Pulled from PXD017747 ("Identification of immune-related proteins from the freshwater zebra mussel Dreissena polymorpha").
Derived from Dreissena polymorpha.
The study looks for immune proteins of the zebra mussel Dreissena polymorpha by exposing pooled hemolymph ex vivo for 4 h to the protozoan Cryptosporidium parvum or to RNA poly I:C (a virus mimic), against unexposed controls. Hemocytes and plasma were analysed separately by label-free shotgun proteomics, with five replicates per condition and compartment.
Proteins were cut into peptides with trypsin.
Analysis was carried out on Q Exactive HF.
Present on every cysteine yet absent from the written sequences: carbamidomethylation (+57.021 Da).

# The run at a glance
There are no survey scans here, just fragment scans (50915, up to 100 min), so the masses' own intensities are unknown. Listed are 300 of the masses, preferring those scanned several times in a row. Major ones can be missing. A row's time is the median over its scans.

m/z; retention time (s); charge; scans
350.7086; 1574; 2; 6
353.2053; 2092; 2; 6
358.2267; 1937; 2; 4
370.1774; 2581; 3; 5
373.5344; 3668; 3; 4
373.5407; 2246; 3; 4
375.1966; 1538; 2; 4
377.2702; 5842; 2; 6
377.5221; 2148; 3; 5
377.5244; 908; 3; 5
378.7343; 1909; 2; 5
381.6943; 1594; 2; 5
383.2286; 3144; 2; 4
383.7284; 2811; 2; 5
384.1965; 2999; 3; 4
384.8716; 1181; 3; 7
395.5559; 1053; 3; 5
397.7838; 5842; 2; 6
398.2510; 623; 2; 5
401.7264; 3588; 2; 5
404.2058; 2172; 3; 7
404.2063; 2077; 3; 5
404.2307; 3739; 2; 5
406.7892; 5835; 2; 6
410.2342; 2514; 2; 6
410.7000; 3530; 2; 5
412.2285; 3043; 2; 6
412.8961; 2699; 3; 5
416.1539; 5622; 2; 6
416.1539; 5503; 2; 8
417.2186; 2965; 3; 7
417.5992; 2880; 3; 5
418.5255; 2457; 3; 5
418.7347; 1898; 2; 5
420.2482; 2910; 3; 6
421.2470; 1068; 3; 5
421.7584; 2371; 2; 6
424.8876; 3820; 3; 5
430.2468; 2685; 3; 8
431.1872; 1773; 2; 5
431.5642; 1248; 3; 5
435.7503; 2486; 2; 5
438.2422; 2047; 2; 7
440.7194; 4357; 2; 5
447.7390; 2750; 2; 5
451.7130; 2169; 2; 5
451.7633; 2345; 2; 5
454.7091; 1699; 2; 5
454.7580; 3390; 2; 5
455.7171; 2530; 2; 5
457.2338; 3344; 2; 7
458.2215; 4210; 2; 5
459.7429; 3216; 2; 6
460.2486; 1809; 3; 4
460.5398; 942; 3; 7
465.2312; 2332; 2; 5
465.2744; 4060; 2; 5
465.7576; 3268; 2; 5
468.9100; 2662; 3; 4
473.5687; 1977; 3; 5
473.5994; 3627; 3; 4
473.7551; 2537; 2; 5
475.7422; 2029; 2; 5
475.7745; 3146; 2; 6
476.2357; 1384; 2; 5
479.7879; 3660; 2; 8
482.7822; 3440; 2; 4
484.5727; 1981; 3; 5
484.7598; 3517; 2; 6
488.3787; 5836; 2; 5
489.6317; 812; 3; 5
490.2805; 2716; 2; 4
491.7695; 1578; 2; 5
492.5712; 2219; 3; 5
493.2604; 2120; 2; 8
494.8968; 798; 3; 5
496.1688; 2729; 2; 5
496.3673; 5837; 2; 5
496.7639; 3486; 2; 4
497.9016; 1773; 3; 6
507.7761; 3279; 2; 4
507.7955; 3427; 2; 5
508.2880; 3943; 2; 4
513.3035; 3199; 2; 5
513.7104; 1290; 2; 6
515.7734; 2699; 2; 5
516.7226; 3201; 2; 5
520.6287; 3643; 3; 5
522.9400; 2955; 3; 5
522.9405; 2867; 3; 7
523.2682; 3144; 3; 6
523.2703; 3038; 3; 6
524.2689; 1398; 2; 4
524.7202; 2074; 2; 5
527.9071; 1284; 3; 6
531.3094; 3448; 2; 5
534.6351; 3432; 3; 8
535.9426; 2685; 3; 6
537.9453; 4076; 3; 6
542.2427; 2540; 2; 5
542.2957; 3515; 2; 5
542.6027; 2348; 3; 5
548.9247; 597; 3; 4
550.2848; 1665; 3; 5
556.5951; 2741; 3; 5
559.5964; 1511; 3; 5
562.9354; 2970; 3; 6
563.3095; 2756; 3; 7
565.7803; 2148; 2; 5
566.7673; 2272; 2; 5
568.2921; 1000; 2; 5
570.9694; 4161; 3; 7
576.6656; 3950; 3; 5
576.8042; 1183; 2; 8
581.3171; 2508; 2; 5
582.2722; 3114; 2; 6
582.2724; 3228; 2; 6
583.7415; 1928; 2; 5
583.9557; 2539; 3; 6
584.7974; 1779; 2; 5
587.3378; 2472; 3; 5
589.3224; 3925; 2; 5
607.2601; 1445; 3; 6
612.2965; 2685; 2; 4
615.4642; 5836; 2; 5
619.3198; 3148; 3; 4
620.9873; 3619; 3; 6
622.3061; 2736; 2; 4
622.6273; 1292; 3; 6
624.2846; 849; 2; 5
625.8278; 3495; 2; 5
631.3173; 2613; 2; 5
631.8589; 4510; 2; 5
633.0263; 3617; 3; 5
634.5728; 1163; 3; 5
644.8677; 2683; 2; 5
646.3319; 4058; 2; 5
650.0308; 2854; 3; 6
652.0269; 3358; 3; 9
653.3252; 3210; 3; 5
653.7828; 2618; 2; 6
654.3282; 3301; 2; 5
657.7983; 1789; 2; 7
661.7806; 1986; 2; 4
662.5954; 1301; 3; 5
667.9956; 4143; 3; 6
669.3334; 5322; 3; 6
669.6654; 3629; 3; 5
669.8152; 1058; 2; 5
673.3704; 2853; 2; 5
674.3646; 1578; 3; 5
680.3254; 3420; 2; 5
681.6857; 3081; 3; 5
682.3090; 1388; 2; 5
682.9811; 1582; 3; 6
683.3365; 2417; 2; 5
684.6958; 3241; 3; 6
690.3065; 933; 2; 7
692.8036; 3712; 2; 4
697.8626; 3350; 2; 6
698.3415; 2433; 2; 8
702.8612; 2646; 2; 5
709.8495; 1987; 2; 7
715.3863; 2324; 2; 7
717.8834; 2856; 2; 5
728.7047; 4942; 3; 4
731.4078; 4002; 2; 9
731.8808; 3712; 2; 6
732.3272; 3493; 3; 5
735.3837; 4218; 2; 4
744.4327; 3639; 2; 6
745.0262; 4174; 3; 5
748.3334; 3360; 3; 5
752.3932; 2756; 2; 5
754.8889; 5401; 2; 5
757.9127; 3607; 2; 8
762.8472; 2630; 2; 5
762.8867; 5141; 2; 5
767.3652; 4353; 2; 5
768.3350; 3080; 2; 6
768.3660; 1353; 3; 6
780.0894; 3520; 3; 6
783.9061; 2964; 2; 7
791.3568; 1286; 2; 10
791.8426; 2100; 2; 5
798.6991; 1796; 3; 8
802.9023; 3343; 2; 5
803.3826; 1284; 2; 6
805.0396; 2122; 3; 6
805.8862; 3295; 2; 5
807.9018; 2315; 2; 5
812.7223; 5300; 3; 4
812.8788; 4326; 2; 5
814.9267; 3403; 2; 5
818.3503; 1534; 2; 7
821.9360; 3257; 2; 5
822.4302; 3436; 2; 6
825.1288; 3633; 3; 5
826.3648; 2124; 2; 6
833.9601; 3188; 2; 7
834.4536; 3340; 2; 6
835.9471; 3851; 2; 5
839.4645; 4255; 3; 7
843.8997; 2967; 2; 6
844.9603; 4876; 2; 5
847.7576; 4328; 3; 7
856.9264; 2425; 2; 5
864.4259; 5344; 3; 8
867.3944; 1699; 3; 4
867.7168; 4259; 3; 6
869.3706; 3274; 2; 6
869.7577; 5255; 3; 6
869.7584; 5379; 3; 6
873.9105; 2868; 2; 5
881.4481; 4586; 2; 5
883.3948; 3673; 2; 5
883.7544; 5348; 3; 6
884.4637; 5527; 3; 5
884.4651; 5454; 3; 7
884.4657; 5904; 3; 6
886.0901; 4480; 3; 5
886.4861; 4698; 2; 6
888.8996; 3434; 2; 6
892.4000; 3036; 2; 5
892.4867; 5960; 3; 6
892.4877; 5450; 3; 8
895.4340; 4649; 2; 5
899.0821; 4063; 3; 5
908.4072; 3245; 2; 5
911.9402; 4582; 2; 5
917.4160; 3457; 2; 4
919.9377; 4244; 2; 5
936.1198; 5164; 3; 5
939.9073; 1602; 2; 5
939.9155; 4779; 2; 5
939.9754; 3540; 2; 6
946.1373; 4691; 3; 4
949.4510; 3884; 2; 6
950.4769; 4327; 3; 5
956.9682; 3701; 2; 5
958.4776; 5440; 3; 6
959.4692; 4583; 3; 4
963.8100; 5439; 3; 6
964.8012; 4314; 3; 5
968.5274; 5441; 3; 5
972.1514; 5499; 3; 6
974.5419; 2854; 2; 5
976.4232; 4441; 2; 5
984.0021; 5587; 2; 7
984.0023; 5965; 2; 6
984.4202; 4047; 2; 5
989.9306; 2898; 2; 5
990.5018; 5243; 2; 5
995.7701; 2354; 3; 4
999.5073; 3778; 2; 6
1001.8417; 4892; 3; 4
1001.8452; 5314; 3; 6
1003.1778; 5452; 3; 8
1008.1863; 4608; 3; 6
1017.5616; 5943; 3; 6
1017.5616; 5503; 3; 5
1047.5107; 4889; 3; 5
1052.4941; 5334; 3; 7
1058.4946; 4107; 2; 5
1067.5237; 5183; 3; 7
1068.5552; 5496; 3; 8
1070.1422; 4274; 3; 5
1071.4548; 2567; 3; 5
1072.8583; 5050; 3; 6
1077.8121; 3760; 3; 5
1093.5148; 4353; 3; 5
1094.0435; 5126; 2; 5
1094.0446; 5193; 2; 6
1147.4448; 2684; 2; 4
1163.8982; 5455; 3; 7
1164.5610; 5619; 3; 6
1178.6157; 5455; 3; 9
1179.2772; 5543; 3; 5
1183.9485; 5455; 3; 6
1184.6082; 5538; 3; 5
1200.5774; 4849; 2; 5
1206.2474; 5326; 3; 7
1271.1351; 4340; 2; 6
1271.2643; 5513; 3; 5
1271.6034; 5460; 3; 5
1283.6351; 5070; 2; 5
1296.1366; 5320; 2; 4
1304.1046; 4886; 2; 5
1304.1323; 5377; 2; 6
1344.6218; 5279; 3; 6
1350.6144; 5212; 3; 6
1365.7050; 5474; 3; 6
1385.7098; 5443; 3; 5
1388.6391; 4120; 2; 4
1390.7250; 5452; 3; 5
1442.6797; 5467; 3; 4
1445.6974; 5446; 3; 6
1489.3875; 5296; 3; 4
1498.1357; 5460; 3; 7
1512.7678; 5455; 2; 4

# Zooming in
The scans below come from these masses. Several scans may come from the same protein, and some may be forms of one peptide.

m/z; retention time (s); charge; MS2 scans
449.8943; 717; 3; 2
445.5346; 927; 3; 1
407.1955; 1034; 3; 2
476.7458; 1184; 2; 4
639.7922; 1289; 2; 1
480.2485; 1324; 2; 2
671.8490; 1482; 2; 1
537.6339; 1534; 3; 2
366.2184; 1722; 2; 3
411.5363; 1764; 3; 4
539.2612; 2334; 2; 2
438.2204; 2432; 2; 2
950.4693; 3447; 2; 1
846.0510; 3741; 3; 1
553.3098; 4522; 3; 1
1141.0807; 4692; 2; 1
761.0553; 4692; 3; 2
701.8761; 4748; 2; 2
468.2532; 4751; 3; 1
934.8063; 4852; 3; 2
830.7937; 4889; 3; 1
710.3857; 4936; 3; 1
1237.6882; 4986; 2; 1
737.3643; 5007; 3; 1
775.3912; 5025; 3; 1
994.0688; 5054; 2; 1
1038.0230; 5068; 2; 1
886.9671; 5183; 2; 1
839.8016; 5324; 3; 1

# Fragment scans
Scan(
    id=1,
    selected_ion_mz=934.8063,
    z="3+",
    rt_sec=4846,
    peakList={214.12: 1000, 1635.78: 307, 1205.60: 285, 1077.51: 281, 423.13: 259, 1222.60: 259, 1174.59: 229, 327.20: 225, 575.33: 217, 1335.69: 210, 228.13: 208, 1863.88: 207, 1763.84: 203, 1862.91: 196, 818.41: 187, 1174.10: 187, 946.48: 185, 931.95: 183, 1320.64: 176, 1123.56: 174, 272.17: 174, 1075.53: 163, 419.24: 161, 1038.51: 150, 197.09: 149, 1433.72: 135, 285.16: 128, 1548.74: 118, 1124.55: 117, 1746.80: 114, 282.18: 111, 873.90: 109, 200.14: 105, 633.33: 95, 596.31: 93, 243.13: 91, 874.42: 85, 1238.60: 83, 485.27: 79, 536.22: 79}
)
Ions assigned:
ion	m/z
b2-NH3	197.09
internal NL-CO	200.14
b2	214.12
internal NL	228.13
internal LE	243.13
y2	272.17
internal GIN	285.16
b3	327.20
y3	419.24
y5	575.33
b6-H2O	596.31
y7	818.41
y15-NH3(2+)	873.90
y16(2+)	931.95
y8	946.48
y18(2+)	1038.51
y9	1077.51
y20(2+)	1123.56
y21(2+)	1174.10
y10	1205.60
y22(2+)	1238.60
y11	1320.64
y12	1433.72
y13	1548.74
y14	1635.78
y15-NH3	1746.80
y15	1763.84
y16	1862.91
Top candidate: VNLETGINVVQSDLDKMQNEGVFPR (secure, 99%)
From: NTR domain-containing protein (DPMN_187031, A0A9D4DN93)

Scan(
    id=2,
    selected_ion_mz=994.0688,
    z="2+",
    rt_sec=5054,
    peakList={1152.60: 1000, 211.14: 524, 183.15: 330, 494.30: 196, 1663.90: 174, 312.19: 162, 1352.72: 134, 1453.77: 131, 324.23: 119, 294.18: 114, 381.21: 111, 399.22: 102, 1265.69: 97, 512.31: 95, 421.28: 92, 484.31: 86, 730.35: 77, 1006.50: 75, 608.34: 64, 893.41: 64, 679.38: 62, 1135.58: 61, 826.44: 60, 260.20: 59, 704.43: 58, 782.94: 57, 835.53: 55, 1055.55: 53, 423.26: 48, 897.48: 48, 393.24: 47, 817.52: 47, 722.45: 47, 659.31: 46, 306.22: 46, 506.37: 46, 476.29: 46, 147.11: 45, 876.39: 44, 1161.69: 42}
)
Ions assigned:
ion	m/z
y1	147.11
a2	183.15
b2	211.14
y2	260.20
internal PLT-H2O	294.18
b3-H2O	306.22
internal PLT	312.19
b3	324.23
internal PLTS	399.22
b4	421.28
y3	423.26
y4-H2O	476.29
y4	494.30
internal PLTSL	512.31
y5	608.34
y6	679.38
b7-H2O	704.43
b7	722.45
b8-H2O	817.52
y7	826.44
b8	835.53
y8	897.48
y10	1055.55
y11-NH3	1135.58
y11	1152.60
b12	1161.69
y12	1265.69
y13	1352.72
y14	1453.77
y16	1663.90
Top candidate: LPLPLTSLPGTAFANAYIK (secure, 99%)
From: NTR domain-containing protein (DPMN_187031, A0A9D4DN93)

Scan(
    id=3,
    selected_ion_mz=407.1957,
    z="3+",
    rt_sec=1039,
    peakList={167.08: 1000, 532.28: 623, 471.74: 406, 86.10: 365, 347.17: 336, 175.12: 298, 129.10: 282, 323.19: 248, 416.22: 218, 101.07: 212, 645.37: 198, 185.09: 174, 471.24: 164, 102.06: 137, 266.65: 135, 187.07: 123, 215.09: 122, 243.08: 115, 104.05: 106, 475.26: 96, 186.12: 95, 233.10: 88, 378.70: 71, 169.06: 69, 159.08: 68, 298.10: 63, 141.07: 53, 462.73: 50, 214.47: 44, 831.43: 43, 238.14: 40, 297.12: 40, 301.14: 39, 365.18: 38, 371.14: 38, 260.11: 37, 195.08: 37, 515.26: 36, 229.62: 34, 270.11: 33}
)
Ions assigned:
ion	m/z
immonium L/I	86.10
immonium Q	101.07
a1	102.06
immonium M	104.05
internal GE-CO	159.08
internal GE-H2O	169.06
y1	175.12
internal GK	186.12
internal GE	187.07
y4-NH3(2+)	229.62
a2	233.10
y4(2+)	238.14
b2-H2O	243.08
internal MQ	260.11
y5(2+)	266.65
y6(2+)	323.19
y3	347.17
b3-H2O	371.14
y7-H2O(2+)	378.70
y8(2+)	416.22
y9-H2O(2+)	471.24
y9-NH3(2+)	471.74
y4	475.26
y5-NH3	515.26
y5	532.28
y6	645.37
y8	831.43
Top candidate: EMQGELGKGDR (secure, 99%)
From: NTR domain-containing protein (DPMN_187031, A0A9D4DN93)

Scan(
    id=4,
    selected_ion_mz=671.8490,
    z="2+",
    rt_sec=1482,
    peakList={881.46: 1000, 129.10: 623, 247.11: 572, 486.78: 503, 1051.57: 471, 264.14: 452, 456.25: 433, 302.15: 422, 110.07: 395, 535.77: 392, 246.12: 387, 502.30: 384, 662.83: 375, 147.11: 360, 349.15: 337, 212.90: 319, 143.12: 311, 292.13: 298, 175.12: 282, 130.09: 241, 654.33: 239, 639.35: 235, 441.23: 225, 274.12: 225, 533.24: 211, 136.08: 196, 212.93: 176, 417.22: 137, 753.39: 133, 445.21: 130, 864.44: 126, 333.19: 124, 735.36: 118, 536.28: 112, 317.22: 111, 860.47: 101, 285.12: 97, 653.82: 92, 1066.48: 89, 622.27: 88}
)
Ions assigned:
ion	m/z
immonium H	110.07
y1-H2O	129.10
y1-NH3	130.09
immonium Y	136.08
y1	147.11
a2	264.14
b2-H2O	274.12
b2	292.13
y3	317.22
b3	349.15
y9(2+)	441.23
b4-NH3	445.21
y5	502.30
b11-H2O(2+)	533.24
y6	639.35
prec-H2O(2+)	662.83
y9-NH3	864.44
y9	881.46
y11	1051.57
b11-NH3	1066.48
Top candidate: QYGIGANHGQGIK (secure, 99%)
From: NTR domain-containing protein (DPMN_187031, A0A9D4DN93)

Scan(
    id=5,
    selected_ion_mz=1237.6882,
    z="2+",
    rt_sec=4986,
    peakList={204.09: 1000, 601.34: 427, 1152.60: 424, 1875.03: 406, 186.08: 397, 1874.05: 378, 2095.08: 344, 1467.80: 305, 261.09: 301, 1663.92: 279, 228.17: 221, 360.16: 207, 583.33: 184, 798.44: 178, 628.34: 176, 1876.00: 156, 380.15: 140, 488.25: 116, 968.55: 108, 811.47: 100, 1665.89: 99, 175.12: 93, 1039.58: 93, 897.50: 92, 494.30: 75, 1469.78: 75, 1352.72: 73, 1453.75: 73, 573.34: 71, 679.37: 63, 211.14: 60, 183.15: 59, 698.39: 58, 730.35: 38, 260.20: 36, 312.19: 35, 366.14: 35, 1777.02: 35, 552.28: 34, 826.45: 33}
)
Against scan 2, this peptide measures about 487.24 Da heavier. Recurring here: scan 2's y4, y6, y7, y8, y11, y13, y14 and y16. Moved by the same mass: that scan's b2 to 698.39 (b6 here), b3 to 811.47 (b7 here).
Ions assigned:
ion	m/z
internal LP-CO	183.15
internal LP	211.14
internal VK	228.17
y2	260.20
b2	261.09
internal PLT	312.19
b3	360.16
b4	488.25
y4	494.30
a5	573.34
b5-H2O	583.33
b5	601.34
y6	679.37
b6	698.39
b7	811.47
y7	826.45
y8	897.50
y11	1152.60
y13	1352.72
y14	1453.75
y16	1663.92
y17	1777.02
y18	1874.05
Top candidate: MEVKLPLPLTSLPGTAFANAYIK (secure, 99%)
From: NTR domain-containing protein (DPMN_187031, A0A9D4DN93)

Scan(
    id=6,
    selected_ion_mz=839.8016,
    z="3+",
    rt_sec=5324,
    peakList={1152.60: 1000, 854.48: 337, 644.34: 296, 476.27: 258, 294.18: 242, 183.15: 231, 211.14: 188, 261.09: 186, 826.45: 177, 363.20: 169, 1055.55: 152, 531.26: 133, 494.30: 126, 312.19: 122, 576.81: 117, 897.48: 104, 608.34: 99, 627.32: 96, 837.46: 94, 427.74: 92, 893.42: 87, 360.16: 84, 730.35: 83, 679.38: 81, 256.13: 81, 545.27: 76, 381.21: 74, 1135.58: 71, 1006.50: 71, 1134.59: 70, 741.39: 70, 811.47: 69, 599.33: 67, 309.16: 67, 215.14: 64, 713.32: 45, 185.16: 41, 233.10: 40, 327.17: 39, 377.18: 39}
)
Relative to scan 5, the neutral mass is about 43.02 Da heavier. Shared peaks include scan 5's b2, b3, y4, y6, y7, y8 and y11. Shifted by that mass: that scan's b6 to 741.39, b7 to 854.48.
Ions assigned:
ion	m/z
internal LP-CO	183.15
internal LP	211.14
internal LT	215.14
a2	233.10
internal PGT	256.13
b2	261.09
internal PLT-H2O	294.18
internal PLT	312.19
internal PGTA	327.17
b3	360.16
internal GTAF	377.18
b7(2+)	427.74
b8(2+)	476.27
y4	494.30
b4	531.26
internal PGTAFA	545.27
y11(2+)	576.81
y5	608.34
b5-NH3	627.32
b5	644.34
y6	679.38
b6	741.39
y7	826.45
b7-NH3	837.46
b7	854.48
y8	897.48
y10	1055.55
y11-H2O	1134.59
y11-NH3	1135.58
y11	1152.60
Top candidate: MEVK(carb)LPLPLTSLPGTAFANAYIK (probable, 90%)
From: NTR domain-containing protein (DPMN_187031, A0A9D4DN93)

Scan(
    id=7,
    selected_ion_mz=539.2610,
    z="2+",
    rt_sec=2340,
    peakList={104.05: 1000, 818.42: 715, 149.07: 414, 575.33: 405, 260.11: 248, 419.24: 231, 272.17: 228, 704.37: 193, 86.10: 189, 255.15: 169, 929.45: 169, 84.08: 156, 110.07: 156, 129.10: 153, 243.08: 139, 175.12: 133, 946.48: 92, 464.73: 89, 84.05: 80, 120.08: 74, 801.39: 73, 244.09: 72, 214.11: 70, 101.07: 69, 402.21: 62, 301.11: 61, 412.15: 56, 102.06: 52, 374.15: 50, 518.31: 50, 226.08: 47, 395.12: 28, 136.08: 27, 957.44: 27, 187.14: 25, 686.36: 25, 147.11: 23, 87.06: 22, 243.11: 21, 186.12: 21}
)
Relative to scan 1, this peptide measures about 1724.89 Da lighter. The peaks in common include scan 1's y2, y3, y5, y7 and y8.
Ions assigned:
ion	m/z
immonium E-H2O	84.05
immonium N	87.06
immonium Q	101.07
immonium E	102.06
immonium M	104.05
immonium F	120.08
y1	175.12
internal NE-H2O	226.08
b2-NH3	243.08
internal QN	243.11
internal NE	244.09
y2-NH3	255.15
b2	260.11
y2	272.17
internal NEG	301.11
b3	374.15
y3-NH3	402.21
y3	419.24
y8-H2O(2+)	464.73
y4	518.31
y5	575.33
y6-H2O	686.36
y6	704.37
y7-NH3	801.39
y7	818.42
y8-NH3	929.45
y8	946.48
Top candidate: MQNEGVFPR (secure, 99%)
From: NTR domain-containing protein (DPMN_187031, A0A9D4DN93)

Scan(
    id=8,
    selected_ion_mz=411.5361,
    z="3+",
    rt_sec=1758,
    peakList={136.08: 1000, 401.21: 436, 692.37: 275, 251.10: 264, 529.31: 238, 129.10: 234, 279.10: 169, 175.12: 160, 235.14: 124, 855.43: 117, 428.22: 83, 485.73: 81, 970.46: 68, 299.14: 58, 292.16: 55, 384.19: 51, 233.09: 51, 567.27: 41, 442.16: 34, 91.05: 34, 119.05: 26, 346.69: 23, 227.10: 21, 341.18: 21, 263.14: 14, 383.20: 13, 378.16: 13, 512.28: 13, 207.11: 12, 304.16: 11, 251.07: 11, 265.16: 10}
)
Ions assigned:
ion	m/z
immonium Y	136.08
y1	175.12
internal PE	227.10
a2	235.14
internal YD-CO	251.10
b2	263.14
y4(2+)	265.16
internal YD	279.10
internal YK	292.16
y2	304.16
y5(2+)	346.69
b3	378.16
y3-H2O	383.20
y3-NH3	384.19
y3	401.21
y6(2+)	428.22
internal YDY	442.16
y7(2+)	485.73
y4-NH3	512.28
y4	529.31
y8(2+)	567.27
y5	692.37
y6	855.43
y7	970.46
Top candidate: VYDYYKPER (secure, 99%)
From: NTR domain-containing protein (DPMN_187031, A0A9D4DN93)

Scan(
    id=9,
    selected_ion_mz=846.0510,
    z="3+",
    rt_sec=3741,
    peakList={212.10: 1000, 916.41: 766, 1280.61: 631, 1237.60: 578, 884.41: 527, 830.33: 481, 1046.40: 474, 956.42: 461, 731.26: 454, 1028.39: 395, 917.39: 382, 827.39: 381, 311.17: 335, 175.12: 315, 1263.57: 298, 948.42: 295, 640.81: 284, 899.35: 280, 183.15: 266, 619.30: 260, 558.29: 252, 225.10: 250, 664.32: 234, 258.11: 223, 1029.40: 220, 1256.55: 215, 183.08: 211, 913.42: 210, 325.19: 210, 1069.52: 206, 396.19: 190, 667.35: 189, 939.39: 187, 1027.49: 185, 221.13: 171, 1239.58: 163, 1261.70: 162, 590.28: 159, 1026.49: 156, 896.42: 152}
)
Ions assigned:
ion	m/z
y1	175.12
internal PN	212.10
b2	225.10
internal IPN	325.19
y10(2+)	640.81
y5	667.35
b6	731.26
y6	827.39
b7	830.33
b8-H2O	899.35
y7-NH3	939.39
y7	956.42
b9-H2O	1028.39
b9	1046.40
y8	1069.52
b11	1256.55
y10-NH3	1263.57
y10	1280.61
Top candidate: SHFDEDVSEPIPNIECYSK(carb)AR (probable, 90%)
From: NTR domain-containing protein (DPMN_187031, A0A9D4DN93)

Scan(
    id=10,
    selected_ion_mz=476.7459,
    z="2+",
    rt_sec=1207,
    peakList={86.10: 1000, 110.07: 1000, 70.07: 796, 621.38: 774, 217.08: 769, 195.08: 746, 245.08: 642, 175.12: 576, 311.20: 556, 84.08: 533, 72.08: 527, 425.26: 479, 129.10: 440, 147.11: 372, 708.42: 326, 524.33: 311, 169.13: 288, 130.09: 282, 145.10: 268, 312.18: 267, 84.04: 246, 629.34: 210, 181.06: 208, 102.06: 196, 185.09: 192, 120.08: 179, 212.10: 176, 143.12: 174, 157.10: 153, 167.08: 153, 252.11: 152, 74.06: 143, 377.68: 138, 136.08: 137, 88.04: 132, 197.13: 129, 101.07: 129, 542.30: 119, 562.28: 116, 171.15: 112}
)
Ions assigned:
ion	m/z
immonium P	70.07
immonium V	72.08
immonium E-H2O	84.04
immonium L/I	86.10
a1	88.04
immonium E	102.06
immonium H	110.07
internal SP-CO	157.10
internal SP-H2O	167.08
internal PV-CO	169.13
y1	175.12
internal SP	185.09
internal PV	197.13
a2	217.08
b2	245.08
y5(2+)	311.20
y2	312.18
y3	425.26
y4	524.33
y5	621.38
y6	708.42
Top candidate: DESPVIHR (secure, 99%)
From: NTR domain-containing protein (DPMN_187031, A0A9D4DN93)

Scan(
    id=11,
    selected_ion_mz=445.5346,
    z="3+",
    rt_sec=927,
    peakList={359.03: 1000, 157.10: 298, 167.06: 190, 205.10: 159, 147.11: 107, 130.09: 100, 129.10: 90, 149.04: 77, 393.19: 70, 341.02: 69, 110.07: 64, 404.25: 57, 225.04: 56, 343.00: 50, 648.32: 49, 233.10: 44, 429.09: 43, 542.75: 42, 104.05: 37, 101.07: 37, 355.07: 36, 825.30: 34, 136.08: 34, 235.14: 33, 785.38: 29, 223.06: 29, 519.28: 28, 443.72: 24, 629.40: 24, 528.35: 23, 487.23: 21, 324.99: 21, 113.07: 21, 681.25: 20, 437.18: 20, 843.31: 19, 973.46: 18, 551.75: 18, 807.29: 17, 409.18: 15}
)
Ions assigned:
ion	m/z
immonium M	104.05
immonium H	110.07
y1-H2O	129.10
y1-NH3	130.09
y1	147.11
a2	205.10
b2	233.10
y7(2+)	393.19
y4	404.25
y8(2+)	443.72
y9(2+)	487.23
y5	519.28
y10-H2O(2+)	542.75
y10(2+)	551.75
y6	648.32
y7	785.38
y9	973.46
Top candidate: TMESTHEDSGIK (secure, 99%)
From: NTR domain-containing protein (DPMN_187031, A0A9D4DN93)

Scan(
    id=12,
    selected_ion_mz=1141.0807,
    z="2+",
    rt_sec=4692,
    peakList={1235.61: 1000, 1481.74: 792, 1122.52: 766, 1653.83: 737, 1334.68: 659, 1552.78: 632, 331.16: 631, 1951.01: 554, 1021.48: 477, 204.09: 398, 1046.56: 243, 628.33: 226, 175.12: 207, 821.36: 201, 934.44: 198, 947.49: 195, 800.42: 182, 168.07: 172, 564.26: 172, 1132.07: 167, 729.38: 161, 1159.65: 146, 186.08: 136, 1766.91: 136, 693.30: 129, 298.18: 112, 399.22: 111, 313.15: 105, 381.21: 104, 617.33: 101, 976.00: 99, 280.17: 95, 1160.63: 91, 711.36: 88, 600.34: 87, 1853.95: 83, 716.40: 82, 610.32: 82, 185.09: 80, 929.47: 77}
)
Ions assigned:
ion	m/z
y1	175.12
internal PS	185.09
internal PSL-H2O	280.17
internal PSL	298.18
b3-H2O	313.15
b3	331.16
internal PSLT	399.22
y4	564.26
a6	600.34
b6-H2O	610.32
internal PSLTAF	617.33
b6	628.33
y5	693.30
b7-H2O	711.36
b7	729.38
b8	800.42
y6	821.36
b9-H2O	929.47
y7	934.44
b9	947.49
y17(2+)	976.00
y8	1021.48
b10	1046.56
y9	1122.52
prec-H2O(2+)	1132.07
b11	1159.65
y10	1235.61
y11	1334.68
y12	1481.74
y13	1552.78
y14	1653.83
y15	1766.91
y16	1853.95
y17	1951.01
Top candidate: KSDPSLTAFVLTSLQECTQR (secure, 99%)
From: NTR domain-containing protein (DPMN_187031, A0A9D4DN93)

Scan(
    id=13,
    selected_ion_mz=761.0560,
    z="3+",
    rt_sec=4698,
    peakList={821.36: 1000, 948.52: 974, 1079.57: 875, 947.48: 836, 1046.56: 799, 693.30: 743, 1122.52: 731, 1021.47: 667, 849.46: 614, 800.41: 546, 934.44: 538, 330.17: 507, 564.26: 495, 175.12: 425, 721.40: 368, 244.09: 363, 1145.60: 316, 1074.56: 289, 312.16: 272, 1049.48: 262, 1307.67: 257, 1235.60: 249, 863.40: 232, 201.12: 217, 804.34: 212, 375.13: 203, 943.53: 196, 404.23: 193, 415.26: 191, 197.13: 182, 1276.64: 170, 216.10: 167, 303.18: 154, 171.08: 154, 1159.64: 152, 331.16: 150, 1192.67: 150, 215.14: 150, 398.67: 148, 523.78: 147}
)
The same neutral mass as scan 12, at another charge and at about the same time. Recurring here: that scan's y1, y4, y5, y6, y7, y8, y9 and y10.
Ions assigned:
ion	m/z
y1	175.12
internal LT-H2O	197.13
internal SL	201.12
internal LT	215.14
y2	303.18
b3	331.16
y3	404.23
internal LTSL	415.26
b10(2+)	523.78
y4	564.26
y5	693.30
b8	800.41
y6-NH3	804.34
y6	821.36
y7	934.44
b9	947.48
y8	1021.47
b10	1046.56
y9	1122.52
b11	1159.64
y10	1235.60
Top candidate: KSDPSLTAFVLTSLQECTQR (secure, 99%)
From: NTR domain-containing protein (DPMN_187031, A0A9D4DN93)

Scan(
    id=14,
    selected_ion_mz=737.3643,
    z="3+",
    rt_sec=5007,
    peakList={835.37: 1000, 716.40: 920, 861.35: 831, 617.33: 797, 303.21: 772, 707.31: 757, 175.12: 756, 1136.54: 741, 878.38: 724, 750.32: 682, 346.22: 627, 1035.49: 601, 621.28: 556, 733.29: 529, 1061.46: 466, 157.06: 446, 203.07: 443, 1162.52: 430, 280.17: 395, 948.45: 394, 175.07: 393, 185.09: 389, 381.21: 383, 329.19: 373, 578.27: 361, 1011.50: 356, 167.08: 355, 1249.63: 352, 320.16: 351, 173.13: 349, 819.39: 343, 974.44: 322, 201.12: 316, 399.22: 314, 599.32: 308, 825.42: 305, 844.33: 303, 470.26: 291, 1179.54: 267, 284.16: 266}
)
Ions assigned: none made
Top candidate: no peptide assigned

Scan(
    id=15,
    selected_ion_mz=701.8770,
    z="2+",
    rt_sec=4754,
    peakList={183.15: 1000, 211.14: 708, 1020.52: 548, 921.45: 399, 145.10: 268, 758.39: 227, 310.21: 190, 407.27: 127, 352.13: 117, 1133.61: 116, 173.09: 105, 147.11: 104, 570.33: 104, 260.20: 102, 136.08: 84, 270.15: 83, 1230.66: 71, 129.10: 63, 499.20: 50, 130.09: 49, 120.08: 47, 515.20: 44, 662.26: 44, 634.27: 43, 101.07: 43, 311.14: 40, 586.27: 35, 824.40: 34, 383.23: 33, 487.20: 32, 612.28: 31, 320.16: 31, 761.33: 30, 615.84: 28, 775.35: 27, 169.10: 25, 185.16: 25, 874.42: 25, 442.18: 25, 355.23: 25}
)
Ions assigned:
ion	m/z
immonium F	120.08
y1-H2O	129.10
y1-NH3	130.09
immonium Y	136.08
a2	145.10
y1	147.11
internal AP	169.10
b2	173.09
internal PI-CO	183.15
internal PI	211.14
y2	260.20
b3	270.15
internal PIV	310.21
internal YF	311.14
internal VYG	320.16
internal YGM	352.13
a4	355.23
b4	383.23
y3	407.27
internal MYF	442.18
internal GMYF	499.20
internal YGMY	515.20
y4	570.33
y10(2+)	615.84
y6	758.39
y7	921.45
y8	1020.52
y9	1133.61
y10	1230.66
Top candidate: TAPIVYGMYFLK (secure, 99%)
From: NTR domain-containing protein (DPMN_187031, A0A9D4DN93)

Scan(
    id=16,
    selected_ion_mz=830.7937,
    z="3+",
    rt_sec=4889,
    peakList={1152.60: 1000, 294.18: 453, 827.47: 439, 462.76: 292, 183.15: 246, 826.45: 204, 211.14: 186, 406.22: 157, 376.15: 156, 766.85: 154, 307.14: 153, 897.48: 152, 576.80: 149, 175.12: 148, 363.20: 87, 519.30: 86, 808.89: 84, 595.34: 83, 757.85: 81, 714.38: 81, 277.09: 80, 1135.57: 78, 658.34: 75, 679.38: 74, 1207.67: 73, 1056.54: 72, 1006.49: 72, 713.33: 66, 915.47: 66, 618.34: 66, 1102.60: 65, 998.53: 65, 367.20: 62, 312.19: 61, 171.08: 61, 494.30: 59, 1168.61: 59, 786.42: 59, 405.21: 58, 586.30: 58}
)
Relative to scan 5, the neutral mass is about 16.00 Da heavier. The peaks in common include that scan's y4, y6, y7, y8 and y11. Shifted by that mass: scan 5's b2 to 277.09, b3 to 376.15, b6 to 714.38, b7 to 827.47.
Ions assigned:
ion	m/z
internal LP-CO	183.15
internal LP	211.14
b2	277.09
internal PLT-H2O	294.18
internal PLT	312.19
b3	376.15
y7-NH3(2+)	405.21
b8(2+)	462.76
y4	494.30
b9(2+)	519.30
y11(2+)	576.80
y6	679.38
b6	714.38
y7	826.45
b7	827.47
y8	897.48
y9	998.53
y11-NH3	1135.57
y11	1152.60
b11-H2O	1207.67
Top candidate: M(ox)EVKLPLPLTSLPGTAFANAYIK (secure, 99%)
From: NTR domain-containing protein (DPMN_187031, A0A9D4DN93)

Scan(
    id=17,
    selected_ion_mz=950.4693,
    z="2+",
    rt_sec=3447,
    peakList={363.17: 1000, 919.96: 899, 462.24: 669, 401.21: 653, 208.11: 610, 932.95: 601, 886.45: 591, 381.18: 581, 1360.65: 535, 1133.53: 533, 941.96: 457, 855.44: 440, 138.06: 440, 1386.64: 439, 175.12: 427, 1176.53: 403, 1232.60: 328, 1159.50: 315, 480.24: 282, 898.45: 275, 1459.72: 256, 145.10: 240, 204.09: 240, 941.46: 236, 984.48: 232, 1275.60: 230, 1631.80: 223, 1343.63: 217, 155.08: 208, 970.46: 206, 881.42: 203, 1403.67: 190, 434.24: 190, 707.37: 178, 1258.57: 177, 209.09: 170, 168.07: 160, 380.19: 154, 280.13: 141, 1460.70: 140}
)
Ions assigned: none made
Top candidate: unknown

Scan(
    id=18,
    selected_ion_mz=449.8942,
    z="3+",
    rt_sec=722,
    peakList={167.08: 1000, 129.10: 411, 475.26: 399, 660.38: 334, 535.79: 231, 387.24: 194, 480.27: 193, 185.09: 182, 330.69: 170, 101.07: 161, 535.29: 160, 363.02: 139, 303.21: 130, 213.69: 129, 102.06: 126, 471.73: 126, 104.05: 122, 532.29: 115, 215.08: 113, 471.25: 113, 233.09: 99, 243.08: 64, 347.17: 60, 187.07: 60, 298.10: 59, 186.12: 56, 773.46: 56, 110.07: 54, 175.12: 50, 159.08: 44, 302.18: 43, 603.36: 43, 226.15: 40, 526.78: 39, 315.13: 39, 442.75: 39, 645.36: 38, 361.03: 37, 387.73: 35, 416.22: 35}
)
Compared with scan 3, the neutral mass is about 128.10 Da heavier. Shifted by that mass, divided by the ion's charge: scan 3's y1 to 303.21 (y2 here), y3 to 475.26 (y4 here), y4 to 603.36 (y5 here), y4(2+) to 302.18 (y5(2+) here), y5 to 660.38 (y6 here).
Ions assigned:
ion	m/z
immonium Q	101.07
a1	102.06
immonium M	104.05
y1-H2O	129.10
internal GE-CO	159.08
internal GK	186.12
internal GE	187.07
a2	233.09
b2-H2O	243.08
y5(2+)	302.18
y2	303.21
internal QGE	315.13
y6(2+)	330.69
y7(2+)	387.24
y8-H2O(2+)	442.75
y4	475.26
y9(2+)	480.27
y10-H2O(2+)	535.29
y10-NH3(2+)	535.79
y5	603.36
y6	660.38
y7	773.46
Top candidate: EMQGELGKGDRK (secure, 99%)
From: NTR domain-containing protein (DPMN_187031, A0A9D4DN93)

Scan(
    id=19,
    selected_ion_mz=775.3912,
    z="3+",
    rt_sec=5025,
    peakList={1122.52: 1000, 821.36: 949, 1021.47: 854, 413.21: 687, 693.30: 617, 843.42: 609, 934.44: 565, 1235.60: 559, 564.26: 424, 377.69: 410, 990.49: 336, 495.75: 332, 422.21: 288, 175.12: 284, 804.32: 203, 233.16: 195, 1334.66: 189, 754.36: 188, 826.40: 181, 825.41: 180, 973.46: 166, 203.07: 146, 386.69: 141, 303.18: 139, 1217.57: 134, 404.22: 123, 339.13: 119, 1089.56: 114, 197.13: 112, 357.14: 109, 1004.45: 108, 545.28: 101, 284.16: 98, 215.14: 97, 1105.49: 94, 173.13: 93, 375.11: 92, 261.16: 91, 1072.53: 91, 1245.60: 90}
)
Relative to scan 12, the neutral mass is about 43.00 Da heavier. The peaks in common include scan 12's y4, y5, y6, y7, y8, y9, y10 and y11. Shifted by that mass: that scan's b8 to 843.42, b9 to 990.49, b10 to 1089.56.
Ions assigned:
ion	m/z
y1	175.12
internal LT-H2O	197.13
internal SD	203.07
internal LT	215.14
y2	303.18
b3-NH3	357.14
b7-H2O(2+)	377.69
b7(2+)	386.69
y3	404.22
b8-H2O(2+)	413.21
b8(2+)	422.21
b9(2+)	495.75
b10(2+)	545.28
y4	564.26
y5	693.30
b7-H2O	754.36
y6-NH3	804.32
y6	821.36
b8-H2O	825.41
b8-NH3	826.40
b8	843.42
y7	934.44
b9-NH3	973.46
b9	990.49
y8-NH3	1004.45
y8	1021.47
b10-NH3	1072.53
b10	1089.56
y9-NH3	1105.49
y9	1122.52
y10	1235.60
y11	1334.66
Top candidate: (carb)-KSDPSLTAFVLTSLQECTQR (probable, 90%)
From: NTR domain-containing protein (DPMN_187031, A0A9D4DN93)

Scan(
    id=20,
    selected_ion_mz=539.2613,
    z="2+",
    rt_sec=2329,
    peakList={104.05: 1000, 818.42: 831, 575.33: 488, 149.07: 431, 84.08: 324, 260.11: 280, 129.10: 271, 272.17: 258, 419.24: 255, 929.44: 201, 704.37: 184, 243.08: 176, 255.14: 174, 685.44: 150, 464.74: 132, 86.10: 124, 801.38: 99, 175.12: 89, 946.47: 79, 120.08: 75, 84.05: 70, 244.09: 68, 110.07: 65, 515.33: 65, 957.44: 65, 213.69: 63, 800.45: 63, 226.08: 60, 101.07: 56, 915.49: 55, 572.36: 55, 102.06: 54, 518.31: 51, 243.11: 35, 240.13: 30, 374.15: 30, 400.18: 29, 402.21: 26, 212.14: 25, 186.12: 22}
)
Same precursor as scan 7 and at about the same time. Shared peaks include scan 7's y1, y2, y3, y4, y5, y6, y7 and y8.
Ions assigned:
ion	m/z
immonium E-H2O	84.05
immonium Q	101.07
immonium E	102.06
immonium M	104.05
immonium F	120.08
y1	175.12
internal NE-H2O	226.08
b2-NH3	243.08
internal QN	243.11
internal NE	244.09
y2-NH3	255.14
b2	260.11
y2	272.17
b3	374.15
internal NEGV	400.18
y3-NH3	402.21
y3	419.24
y8-H2O(2+)	464.74
y4	518.31
y5	575.33
y6	704.37
y7-NH3	801.38
y7	818.42
y8-NH3	929.44
y8	946.47
Top candidate: MQNEGVFPR (secure, 99%)
From: NTR domain-containing protein (DPMN_187031, A0A9D4DN93)

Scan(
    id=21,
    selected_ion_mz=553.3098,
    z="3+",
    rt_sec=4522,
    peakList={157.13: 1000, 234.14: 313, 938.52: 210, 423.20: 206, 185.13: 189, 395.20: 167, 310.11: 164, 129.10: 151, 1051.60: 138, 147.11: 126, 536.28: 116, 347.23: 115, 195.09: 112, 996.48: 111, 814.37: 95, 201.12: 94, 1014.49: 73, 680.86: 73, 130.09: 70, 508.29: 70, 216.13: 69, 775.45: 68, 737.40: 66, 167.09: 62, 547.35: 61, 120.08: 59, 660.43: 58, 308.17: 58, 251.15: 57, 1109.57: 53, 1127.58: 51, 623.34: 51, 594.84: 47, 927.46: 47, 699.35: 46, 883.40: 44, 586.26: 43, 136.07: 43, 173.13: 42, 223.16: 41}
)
Ions assigned:
ion	m/z
y1-H2O	129.10
y1-NH3	130.09
immonium Y	136.07
y1	147.11
a2	157.13
internal GH-CO	167.09
internal LS-CO	173.13
b2	185.13
internal GH	195.09
internal LS	201.12
y2-H2O	216.13
internal HL-CO	223.16
y2	234.14
internal HL	251.15
internal GHL	308.17
internal DGH	310.11
y3	347.23
internal IDGH	423.20
y5	547.35
y10(2+)	594.84
y11(2+)	623.34
y6	660.43
y12(2+)	680.86
y13(2+)	737.40
y7	775.45
y8	938.52
y9	1051.60
Top candidate: AIIDGHLYDLSLLSK (secure, 99%)
From: MRH domain-containing protein (DPMN_052498, A0A9D4CJT2)

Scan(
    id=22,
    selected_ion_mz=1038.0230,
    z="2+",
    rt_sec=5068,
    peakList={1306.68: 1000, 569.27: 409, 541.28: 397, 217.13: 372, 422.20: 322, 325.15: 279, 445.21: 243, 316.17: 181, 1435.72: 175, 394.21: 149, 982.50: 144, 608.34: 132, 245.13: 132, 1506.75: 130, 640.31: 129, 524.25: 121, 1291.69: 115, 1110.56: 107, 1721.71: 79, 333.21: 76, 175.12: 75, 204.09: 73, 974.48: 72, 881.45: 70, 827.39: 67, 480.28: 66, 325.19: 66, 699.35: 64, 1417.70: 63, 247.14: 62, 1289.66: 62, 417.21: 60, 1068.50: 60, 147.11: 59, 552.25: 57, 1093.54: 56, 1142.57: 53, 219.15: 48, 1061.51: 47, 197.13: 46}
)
Ions assigned:
ion	m/z
y1	147.11
internal PV	197.13
internal PF-CO	217.13
internal PF	245.13
internal PFA	316.17
b3	325.15
internal PVQ	325.19
y3	333.21
a4	394.21
b4	422.20
internal PFAE	445.21
y4	480.28
a5	541.28
b5-NH3	552.25
b5	569.27
y5	608.34
b6	640.31
internal PVQTCI	699.35
y7	881.45
y8	982.50
y9	1110.56
y11-NH3	1289.66
y11	1306.68
y12-H2O	1417.70
y12	1435.72
y13	1506.75
Top candidate: (pyro)-QVNPFAEPVQTCIQFSVK (probable, 90%)
From: NTR domain-containing protein (DPMN_187031, A0A9D4DN93)

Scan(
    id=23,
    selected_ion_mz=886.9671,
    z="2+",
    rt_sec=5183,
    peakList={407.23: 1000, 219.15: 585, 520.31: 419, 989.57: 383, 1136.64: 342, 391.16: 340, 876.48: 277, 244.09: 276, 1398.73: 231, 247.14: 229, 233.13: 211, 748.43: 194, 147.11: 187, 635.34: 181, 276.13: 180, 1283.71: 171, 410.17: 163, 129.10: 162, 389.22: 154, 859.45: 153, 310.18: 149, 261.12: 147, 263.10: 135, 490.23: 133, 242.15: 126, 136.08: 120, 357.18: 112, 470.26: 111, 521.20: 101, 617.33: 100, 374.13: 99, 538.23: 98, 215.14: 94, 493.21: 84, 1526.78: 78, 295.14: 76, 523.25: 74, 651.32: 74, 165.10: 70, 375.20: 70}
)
Ions assigned:
ion	m/z
y1-H2O	129.10
immonium Y	136.08
y1	147.11
a2	219.15
internal PY-CO	233.13
internal IQ	242.15
internal QD	244.09
b2	247.14
internal PY	261.12
internal DF	263.10
internal FQ	276.13
internal FF	295.14
y2	310.18
internal QLD	357.18
b3	375.20
y3-H2O	389.22
internal FQD	391.16
y3	407.23
internal DFF	410.17
internal IQLD	470.26
b4	490.23
y4	520.31
internal DFFI	523.25
internal FQDF	538.23
y5-H2O	617.33
y5	635.34
y6	748.43
y7-NH3	859.45
y7	876.48
y8	989.57
y9	1136.64
y10	1283.71
y11	1398.73
y12	1526.78
Top candidate: VFQDFFIQLDLPYK (secure, 99%)
From: NTR domain-containing protein (DPMN_187031, A0A9D4DN93)

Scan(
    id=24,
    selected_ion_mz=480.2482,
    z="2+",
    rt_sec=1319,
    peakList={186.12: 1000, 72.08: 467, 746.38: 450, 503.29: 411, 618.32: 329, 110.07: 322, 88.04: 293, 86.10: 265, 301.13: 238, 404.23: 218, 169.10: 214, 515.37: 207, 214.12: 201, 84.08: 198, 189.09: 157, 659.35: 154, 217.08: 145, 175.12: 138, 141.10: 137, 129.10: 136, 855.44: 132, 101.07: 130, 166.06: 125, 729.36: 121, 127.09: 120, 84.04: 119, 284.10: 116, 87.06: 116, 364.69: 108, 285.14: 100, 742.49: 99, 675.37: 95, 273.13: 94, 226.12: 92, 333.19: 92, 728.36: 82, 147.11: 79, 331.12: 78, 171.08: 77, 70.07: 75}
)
Ions assigned:
ion	m/z
immonium V	72.08
immonium Q-NH3	84.04
a1	87.06
immonium D	88.04
immonium Q	101.07
y1	175.12
a2	186.12
b2	214.12
y3	333.19
y7-H2O(2+)	364.69
y4	404.23
y5	503.29
y6	618.32
b7	728.36
y7-NH3	729.36
y7	746.38
Top candidate: NVQDVATGR (secure, 99%)
From: NTR domain-containing protein (DPMN_187031, A0A9D4DN93)

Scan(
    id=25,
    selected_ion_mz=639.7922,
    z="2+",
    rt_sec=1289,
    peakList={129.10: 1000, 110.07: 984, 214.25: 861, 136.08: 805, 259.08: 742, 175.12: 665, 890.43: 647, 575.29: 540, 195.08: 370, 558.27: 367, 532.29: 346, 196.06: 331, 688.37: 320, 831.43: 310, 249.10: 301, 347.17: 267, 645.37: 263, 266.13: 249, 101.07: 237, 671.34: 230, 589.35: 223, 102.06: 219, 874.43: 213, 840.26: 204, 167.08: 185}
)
Ions assigned:
ion	m/z
immonium Q	101.07
a1	102.06
y1	175.12
b2-H2O	259.08
y3	347.17
y5-NH3	558.27
y5	575.29
y6-NH3	671.34
y6	688.37
y8	874.43
Top candidate: EM(ox)QGELGK(carb)GDR (probable, 85%)
From: NTR domain-containing protein (DPMN_187031, A0A9D4DN93)

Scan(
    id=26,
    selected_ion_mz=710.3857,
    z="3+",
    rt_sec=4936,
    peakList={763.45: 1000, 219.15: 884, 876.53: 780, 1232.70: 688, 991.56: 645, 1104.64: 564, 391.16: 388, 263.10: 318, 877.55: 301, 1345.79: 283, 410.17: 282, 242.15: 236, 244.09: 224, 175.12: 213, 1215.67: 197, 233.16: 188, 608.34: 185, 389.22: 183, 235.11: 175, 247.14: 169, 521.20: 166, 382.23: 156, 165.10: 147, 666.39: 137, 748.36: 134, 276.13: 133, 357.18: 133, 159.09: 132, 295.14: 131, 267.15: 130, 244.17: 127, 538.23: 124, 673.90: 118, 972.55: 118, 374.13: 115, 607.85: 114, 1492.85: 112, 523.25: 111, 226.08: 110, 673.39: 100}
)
Compared with scan 23, this peptide measures about 356.22 Da heavier. Shared peaks include scan 23's b2. Shifted by that mass: scan 23's y2 to 666.39 (y5 here), y3 to 763.45 (y6 here), y4 to 876.53 (y7 here), y5 to 991.56 (y8 here), y6 to 1104.64 (y9 here).
Ions assigned:
ion	m/z
y1	175.12
a2	219.15
internal DF-CO	235.11
internal IQ	242.15
internal QD	244.09
b2	247.14
internal DF	263.10
internal FF-CO	267.15
internal FQ	276.13
internal FF	295.14
internal QLD	357.18
y6(2+)	382.23
internal FIQ	389.22
internal FQD	391.16
internal DFF	410.17
internal DFFI	523.25
internal FQDF	538.23
y10-H2O(2+)	607.85
y10-NH3(2+)	608.34
y5	666.39
y11(2+)	673.39
y11(2+) iso1	673.90
y6	763.45
y7	876.53
y8	991.56
y9	1104.64
y10-NH3	1215.67
y10	1232.70
y11	1345.79
y12	1492.85
Top candidate: VFQDFFIQLDLPYKVTR (secure, 99%)
From: NTR domain-containing protein (DPMN_187031, A0A9D4DN93)

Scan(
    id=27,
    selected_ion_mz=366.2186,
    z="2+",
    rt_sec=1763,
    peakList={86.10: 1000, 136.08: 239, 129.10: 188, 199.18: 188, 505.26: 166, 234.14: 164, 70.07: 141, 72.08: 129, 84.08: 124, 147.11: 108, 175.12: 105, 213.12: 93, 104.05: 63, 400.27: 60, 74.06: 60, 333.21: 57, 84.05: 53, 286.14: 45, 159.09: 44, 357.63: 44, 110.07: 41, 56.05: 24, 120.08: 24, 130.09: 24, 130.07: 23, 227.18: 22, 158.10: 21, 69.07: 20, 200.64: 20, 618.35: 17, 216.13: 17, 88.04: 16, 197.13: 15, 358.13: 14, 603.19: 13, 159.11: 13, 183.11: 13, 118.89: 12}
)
Ions assigned:
ion	m/z
immonium V	72.08
immonium K-NH3	84.08
immonium L/I	86.10
immonium D	88.04
y1-H2O	129.10
y1-NH3	130.09
y1	147.11
a2	199.18
y2-H2O	216.13
b2	227.18
y2	234.14
internal LGD	286.14
y3	333.21
y5	505.26
y6	618.35
Top candidate: LLGDVSK (probable, 95%)
From: MRH domain-containing protein (DPMN_052498, A0A9D4CJT2)

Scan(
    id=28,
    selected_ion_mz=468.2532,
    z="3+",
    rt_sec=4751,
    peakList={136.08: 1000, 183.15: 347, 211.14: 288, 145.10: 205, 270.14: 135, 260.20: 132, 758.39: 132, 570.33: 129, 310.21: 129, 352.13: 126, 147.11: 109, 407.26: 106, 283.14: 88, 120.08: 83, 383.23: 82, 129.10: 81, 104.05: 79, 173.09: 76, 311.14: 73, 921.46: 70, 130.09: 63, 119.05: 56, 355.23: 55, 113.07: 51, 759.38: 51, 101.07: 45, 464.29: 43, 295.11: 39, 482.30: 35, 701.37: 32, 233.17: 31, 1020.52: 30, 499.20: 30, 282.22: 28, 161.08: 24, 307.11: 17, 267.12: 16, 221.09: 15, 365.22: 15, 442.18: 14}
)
The same neutral mass as scan 15, at another charge and at about the same time. The peaks in common include that scan's b4, y1, y2, y3, y4, y6, y7 and y8.
Ions assigned:
ion	m/z
immonium M	104.05
immonium F	120.08
y1-H2O	129.10
y1-NH3	130.09
immonium Y	136.08
a2	145.10
y1	147.11
b2	173.09
internal PI-CO	183.15
internal PI	211.14
internal YG	221.09
y2	260.20
internal MY-CO	267.12
b3	270.14
internal YF-CO	283.14
internal MY	295.11
internal PIV	310.21
internal YF	311.14
internal YGM	352.13
a4	355.23
b4-H2O	365.22
b4	383.23
y3	407.26
internal MYF	442.18
b5-H2O	464.29
b5	482.30
internal GMYF	499.20
y4	570.33
y5	701.37
y6	758.39
y7	921.46
y8	1020.52
Top candidate: TAPIVYGMYFLK (secure, 99%)
From: NTR domain-containing protein (DPMN_187031, A0A9D4DN93)

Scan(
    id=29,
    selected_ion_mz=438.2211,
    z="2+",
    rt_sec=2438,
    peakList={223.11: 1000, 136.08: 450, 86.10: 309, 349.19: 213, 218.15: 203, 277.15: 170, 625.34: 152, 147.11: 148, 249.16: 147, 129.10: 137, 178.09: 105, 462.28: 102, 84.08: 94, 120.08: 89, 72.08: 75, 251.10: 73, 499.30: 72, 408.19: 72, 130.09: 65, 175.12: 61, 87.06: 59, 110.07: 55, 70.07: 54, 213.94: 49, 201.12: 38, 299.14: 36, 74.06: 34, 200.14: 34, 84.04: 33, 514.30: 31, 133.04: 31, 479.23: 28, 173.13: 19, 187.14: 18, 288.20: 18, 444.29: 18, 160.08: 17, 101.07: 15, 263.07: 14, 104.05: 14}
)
Ions assigned:
ion	m/z
immonium K-NH3	84.08
immonium L/I	86.10
immonium M	104.05
y1-H2O	129.10
y1-NH3	130.09
immonium Y	136.08
y1	147.11
y2-H2O	200.14
y2-NH3	201.12
y2	218.15
a2	223.11
internal YI-CO	249.16
b2	251.10
internal YI	277.15
y3	349.19
internal YIM	408.19
y4	462.28
y5	625.34
Top candidate: SYYIMAK (secure, 99%)
From: NTR domain-containing protein (DPMN_187031, A0A9D4DN93)

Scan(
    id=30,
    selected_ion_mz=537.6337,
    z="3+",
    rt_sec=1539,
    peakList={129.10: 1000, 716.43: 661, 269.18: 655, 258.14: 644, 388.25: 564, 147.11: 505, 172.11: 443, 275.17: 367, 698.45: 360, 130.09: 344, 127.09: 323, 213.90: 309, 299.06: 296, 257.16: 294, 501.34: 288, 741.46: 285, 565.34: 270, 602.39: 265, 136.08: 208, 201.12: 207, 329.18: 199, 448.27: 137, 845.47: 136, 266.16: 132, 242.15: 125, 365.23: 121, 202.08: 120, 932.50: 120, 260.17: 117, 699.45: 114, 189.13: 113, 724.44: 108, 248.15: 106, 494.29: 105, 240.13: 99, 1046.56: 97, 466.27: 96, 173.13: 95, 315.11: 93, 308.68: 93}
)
Ions assigned:
ion	m/z
y1-H2O	129.10
y1-NH3	130.09
y1	147.11
internal VT-CO	173.13
internal VT	201.12
internal NS	202.08
internal LQ	242.15
b2-H2O	248.15
y2-H2O	257.16
y2-NH3	258.14
b2	266.16
y2	275.17
internal NTL	329.18
b3	365.23
y3	388.25
b4-H2O	448.27
b4	466.27
y4	501.34
b5	565.34
y5	602.39
y6	716.43
y7	845.47
y8	932.50
y9	1046.56
Top candidate: HKVTVNSENTLLQK (secure, 99%)
From: NTR domain-containing protein (DPMN_187031, A0A9D4DN93)

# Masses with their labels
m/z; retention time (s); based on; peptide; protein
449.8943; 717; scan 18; EMQGELGKGDRK; NTR domain-containing protein (A0A9D4DN93)
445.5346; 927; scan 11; TMESTHEDSGIK; NTR domain-containing protein (A0A9D4DN93)
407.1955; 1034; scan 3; EMQGELGKGDR; NTR domain-containing protein (A0A9D4DN93)
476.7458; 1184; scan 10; DESPVIHR; NTR domain-containing protein (A0A9D4DN93)
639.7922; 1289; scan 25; EM(ox)QGELGK(carb)GDR; NTR domain-containing protein (A0A9D4DN93)
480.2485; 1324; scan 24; NVQDVATGR; NTR domain-containing protein (A0A9D4DN93)
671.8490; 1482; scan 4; QYGIGANHGQGIK; NTR domain-containing protein (A0A9D4DN93)
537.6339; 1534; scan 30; HKVTVNSENTLLQK; NTR domain-containing protein (A0A9D4DN93)
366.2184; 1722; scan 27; LLGDVSK; MRH domain-containing protein (A0A9D4CJT2)
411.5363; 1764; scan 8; VYDYYKPER; NTR domain-containing protein (A0A9D4DN93)
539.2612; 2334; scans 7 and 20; MQNEGVFPR; NTR domain-containing protein (A0A9D4DN93)
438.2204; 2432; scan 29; SYYIMAK; NTR domain-containing protein (A0A9D4DN93)
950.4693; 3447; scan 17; unlabelled; -
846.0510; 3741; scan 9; SHFDEDVSEPIPNIECYSK(carb)AR; NTR domain-containing protein (A0A9D4DN93)
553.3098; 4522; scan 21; AIIDGHLYDLSLLSK; MRH domain-containing protein (A0A9D4CJT2)
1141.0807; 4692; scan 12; KSDPSLTAFVLTSLQECTQR; NTR domain-containing protein (A0A9D4DN93)
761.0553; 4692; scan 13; KSDPSLTAFVLTSLQECTQR; NTR domain-containing protein (A0A9D4DN93)
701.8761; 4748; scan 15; TAPIVYGMYFLK; NTR domain-containing protein (A0A9D4DN93)
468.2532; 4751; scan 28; TAPIVYGMYFLK; NTR domain-containing protein (A0A9D4DN93)
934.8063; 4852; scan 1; VNLETGINVVQSDLDKMQNEGVFPR; NTR domain-containing protein (A0A9D4DN93)
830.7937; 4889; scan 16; M(ox)EVKLPLPLTSLPGTAFANAYIK; NTR domain-containing protein (A0A9D4DN93)
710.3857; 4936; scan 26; VFQDFFIQLDLPYKVTR; NTR domain-containing protein (A0A9D4DN93)
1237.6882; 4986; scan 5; MEVKLPLPLTSLPGTAFANAYIK; NTR domain-containing protein (A0A9D4DN93)
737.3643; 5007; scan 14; unlabelled; -
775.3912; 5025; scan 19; (carb)-KSDPSLTAFVLTSLQECTQR; NTR domain-containing protein (A0A9D4DN93)
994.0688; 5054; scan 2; LPLPLTSLPGTAFANAYIK; NTR domain-containing protein (A0A9D4DN93)
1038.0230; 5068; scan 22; (pyro)-QVNPFAEPVQTCIQFSVK; NTR domain-containing protein (A0A9D4DN93)
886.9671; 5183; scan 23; VFQDFFIQLDLPYK; NTR domain-containing protein (A0A9D4DN93)
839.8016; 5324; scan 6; MEVK(carb)LPLPLTSLPGTAFANAYIK; NTR domain-containing protein (A0A9D4DN93)

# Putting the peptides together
- Scans 1, 2, 3, 4, 5, 6, 7, 8, 9, 10, 11, 12, 13, 15, 16, 18, 19, 20, 22, 23, 24, 25, 26, 28, 29 and 30: 19 peptides of NTR domain-containing protein (DPMN_187031, A0A9D4DN93). These scans cover residues 479-499, 532-540, 622-638, 776-798, 831-842, 846-857, 932-970, 1120-1133, 1226-1243, 1258-1282, 1329-1337, 1342-1354 and 1476-1482 of its 1534 residues.
- Scans 21 and 27: 2 peptides of MRH domain-containing protein (DPMN_052498, A0A9D4CJT2). These scans cover residues 645-659 and 854-860 of its 1079 residues.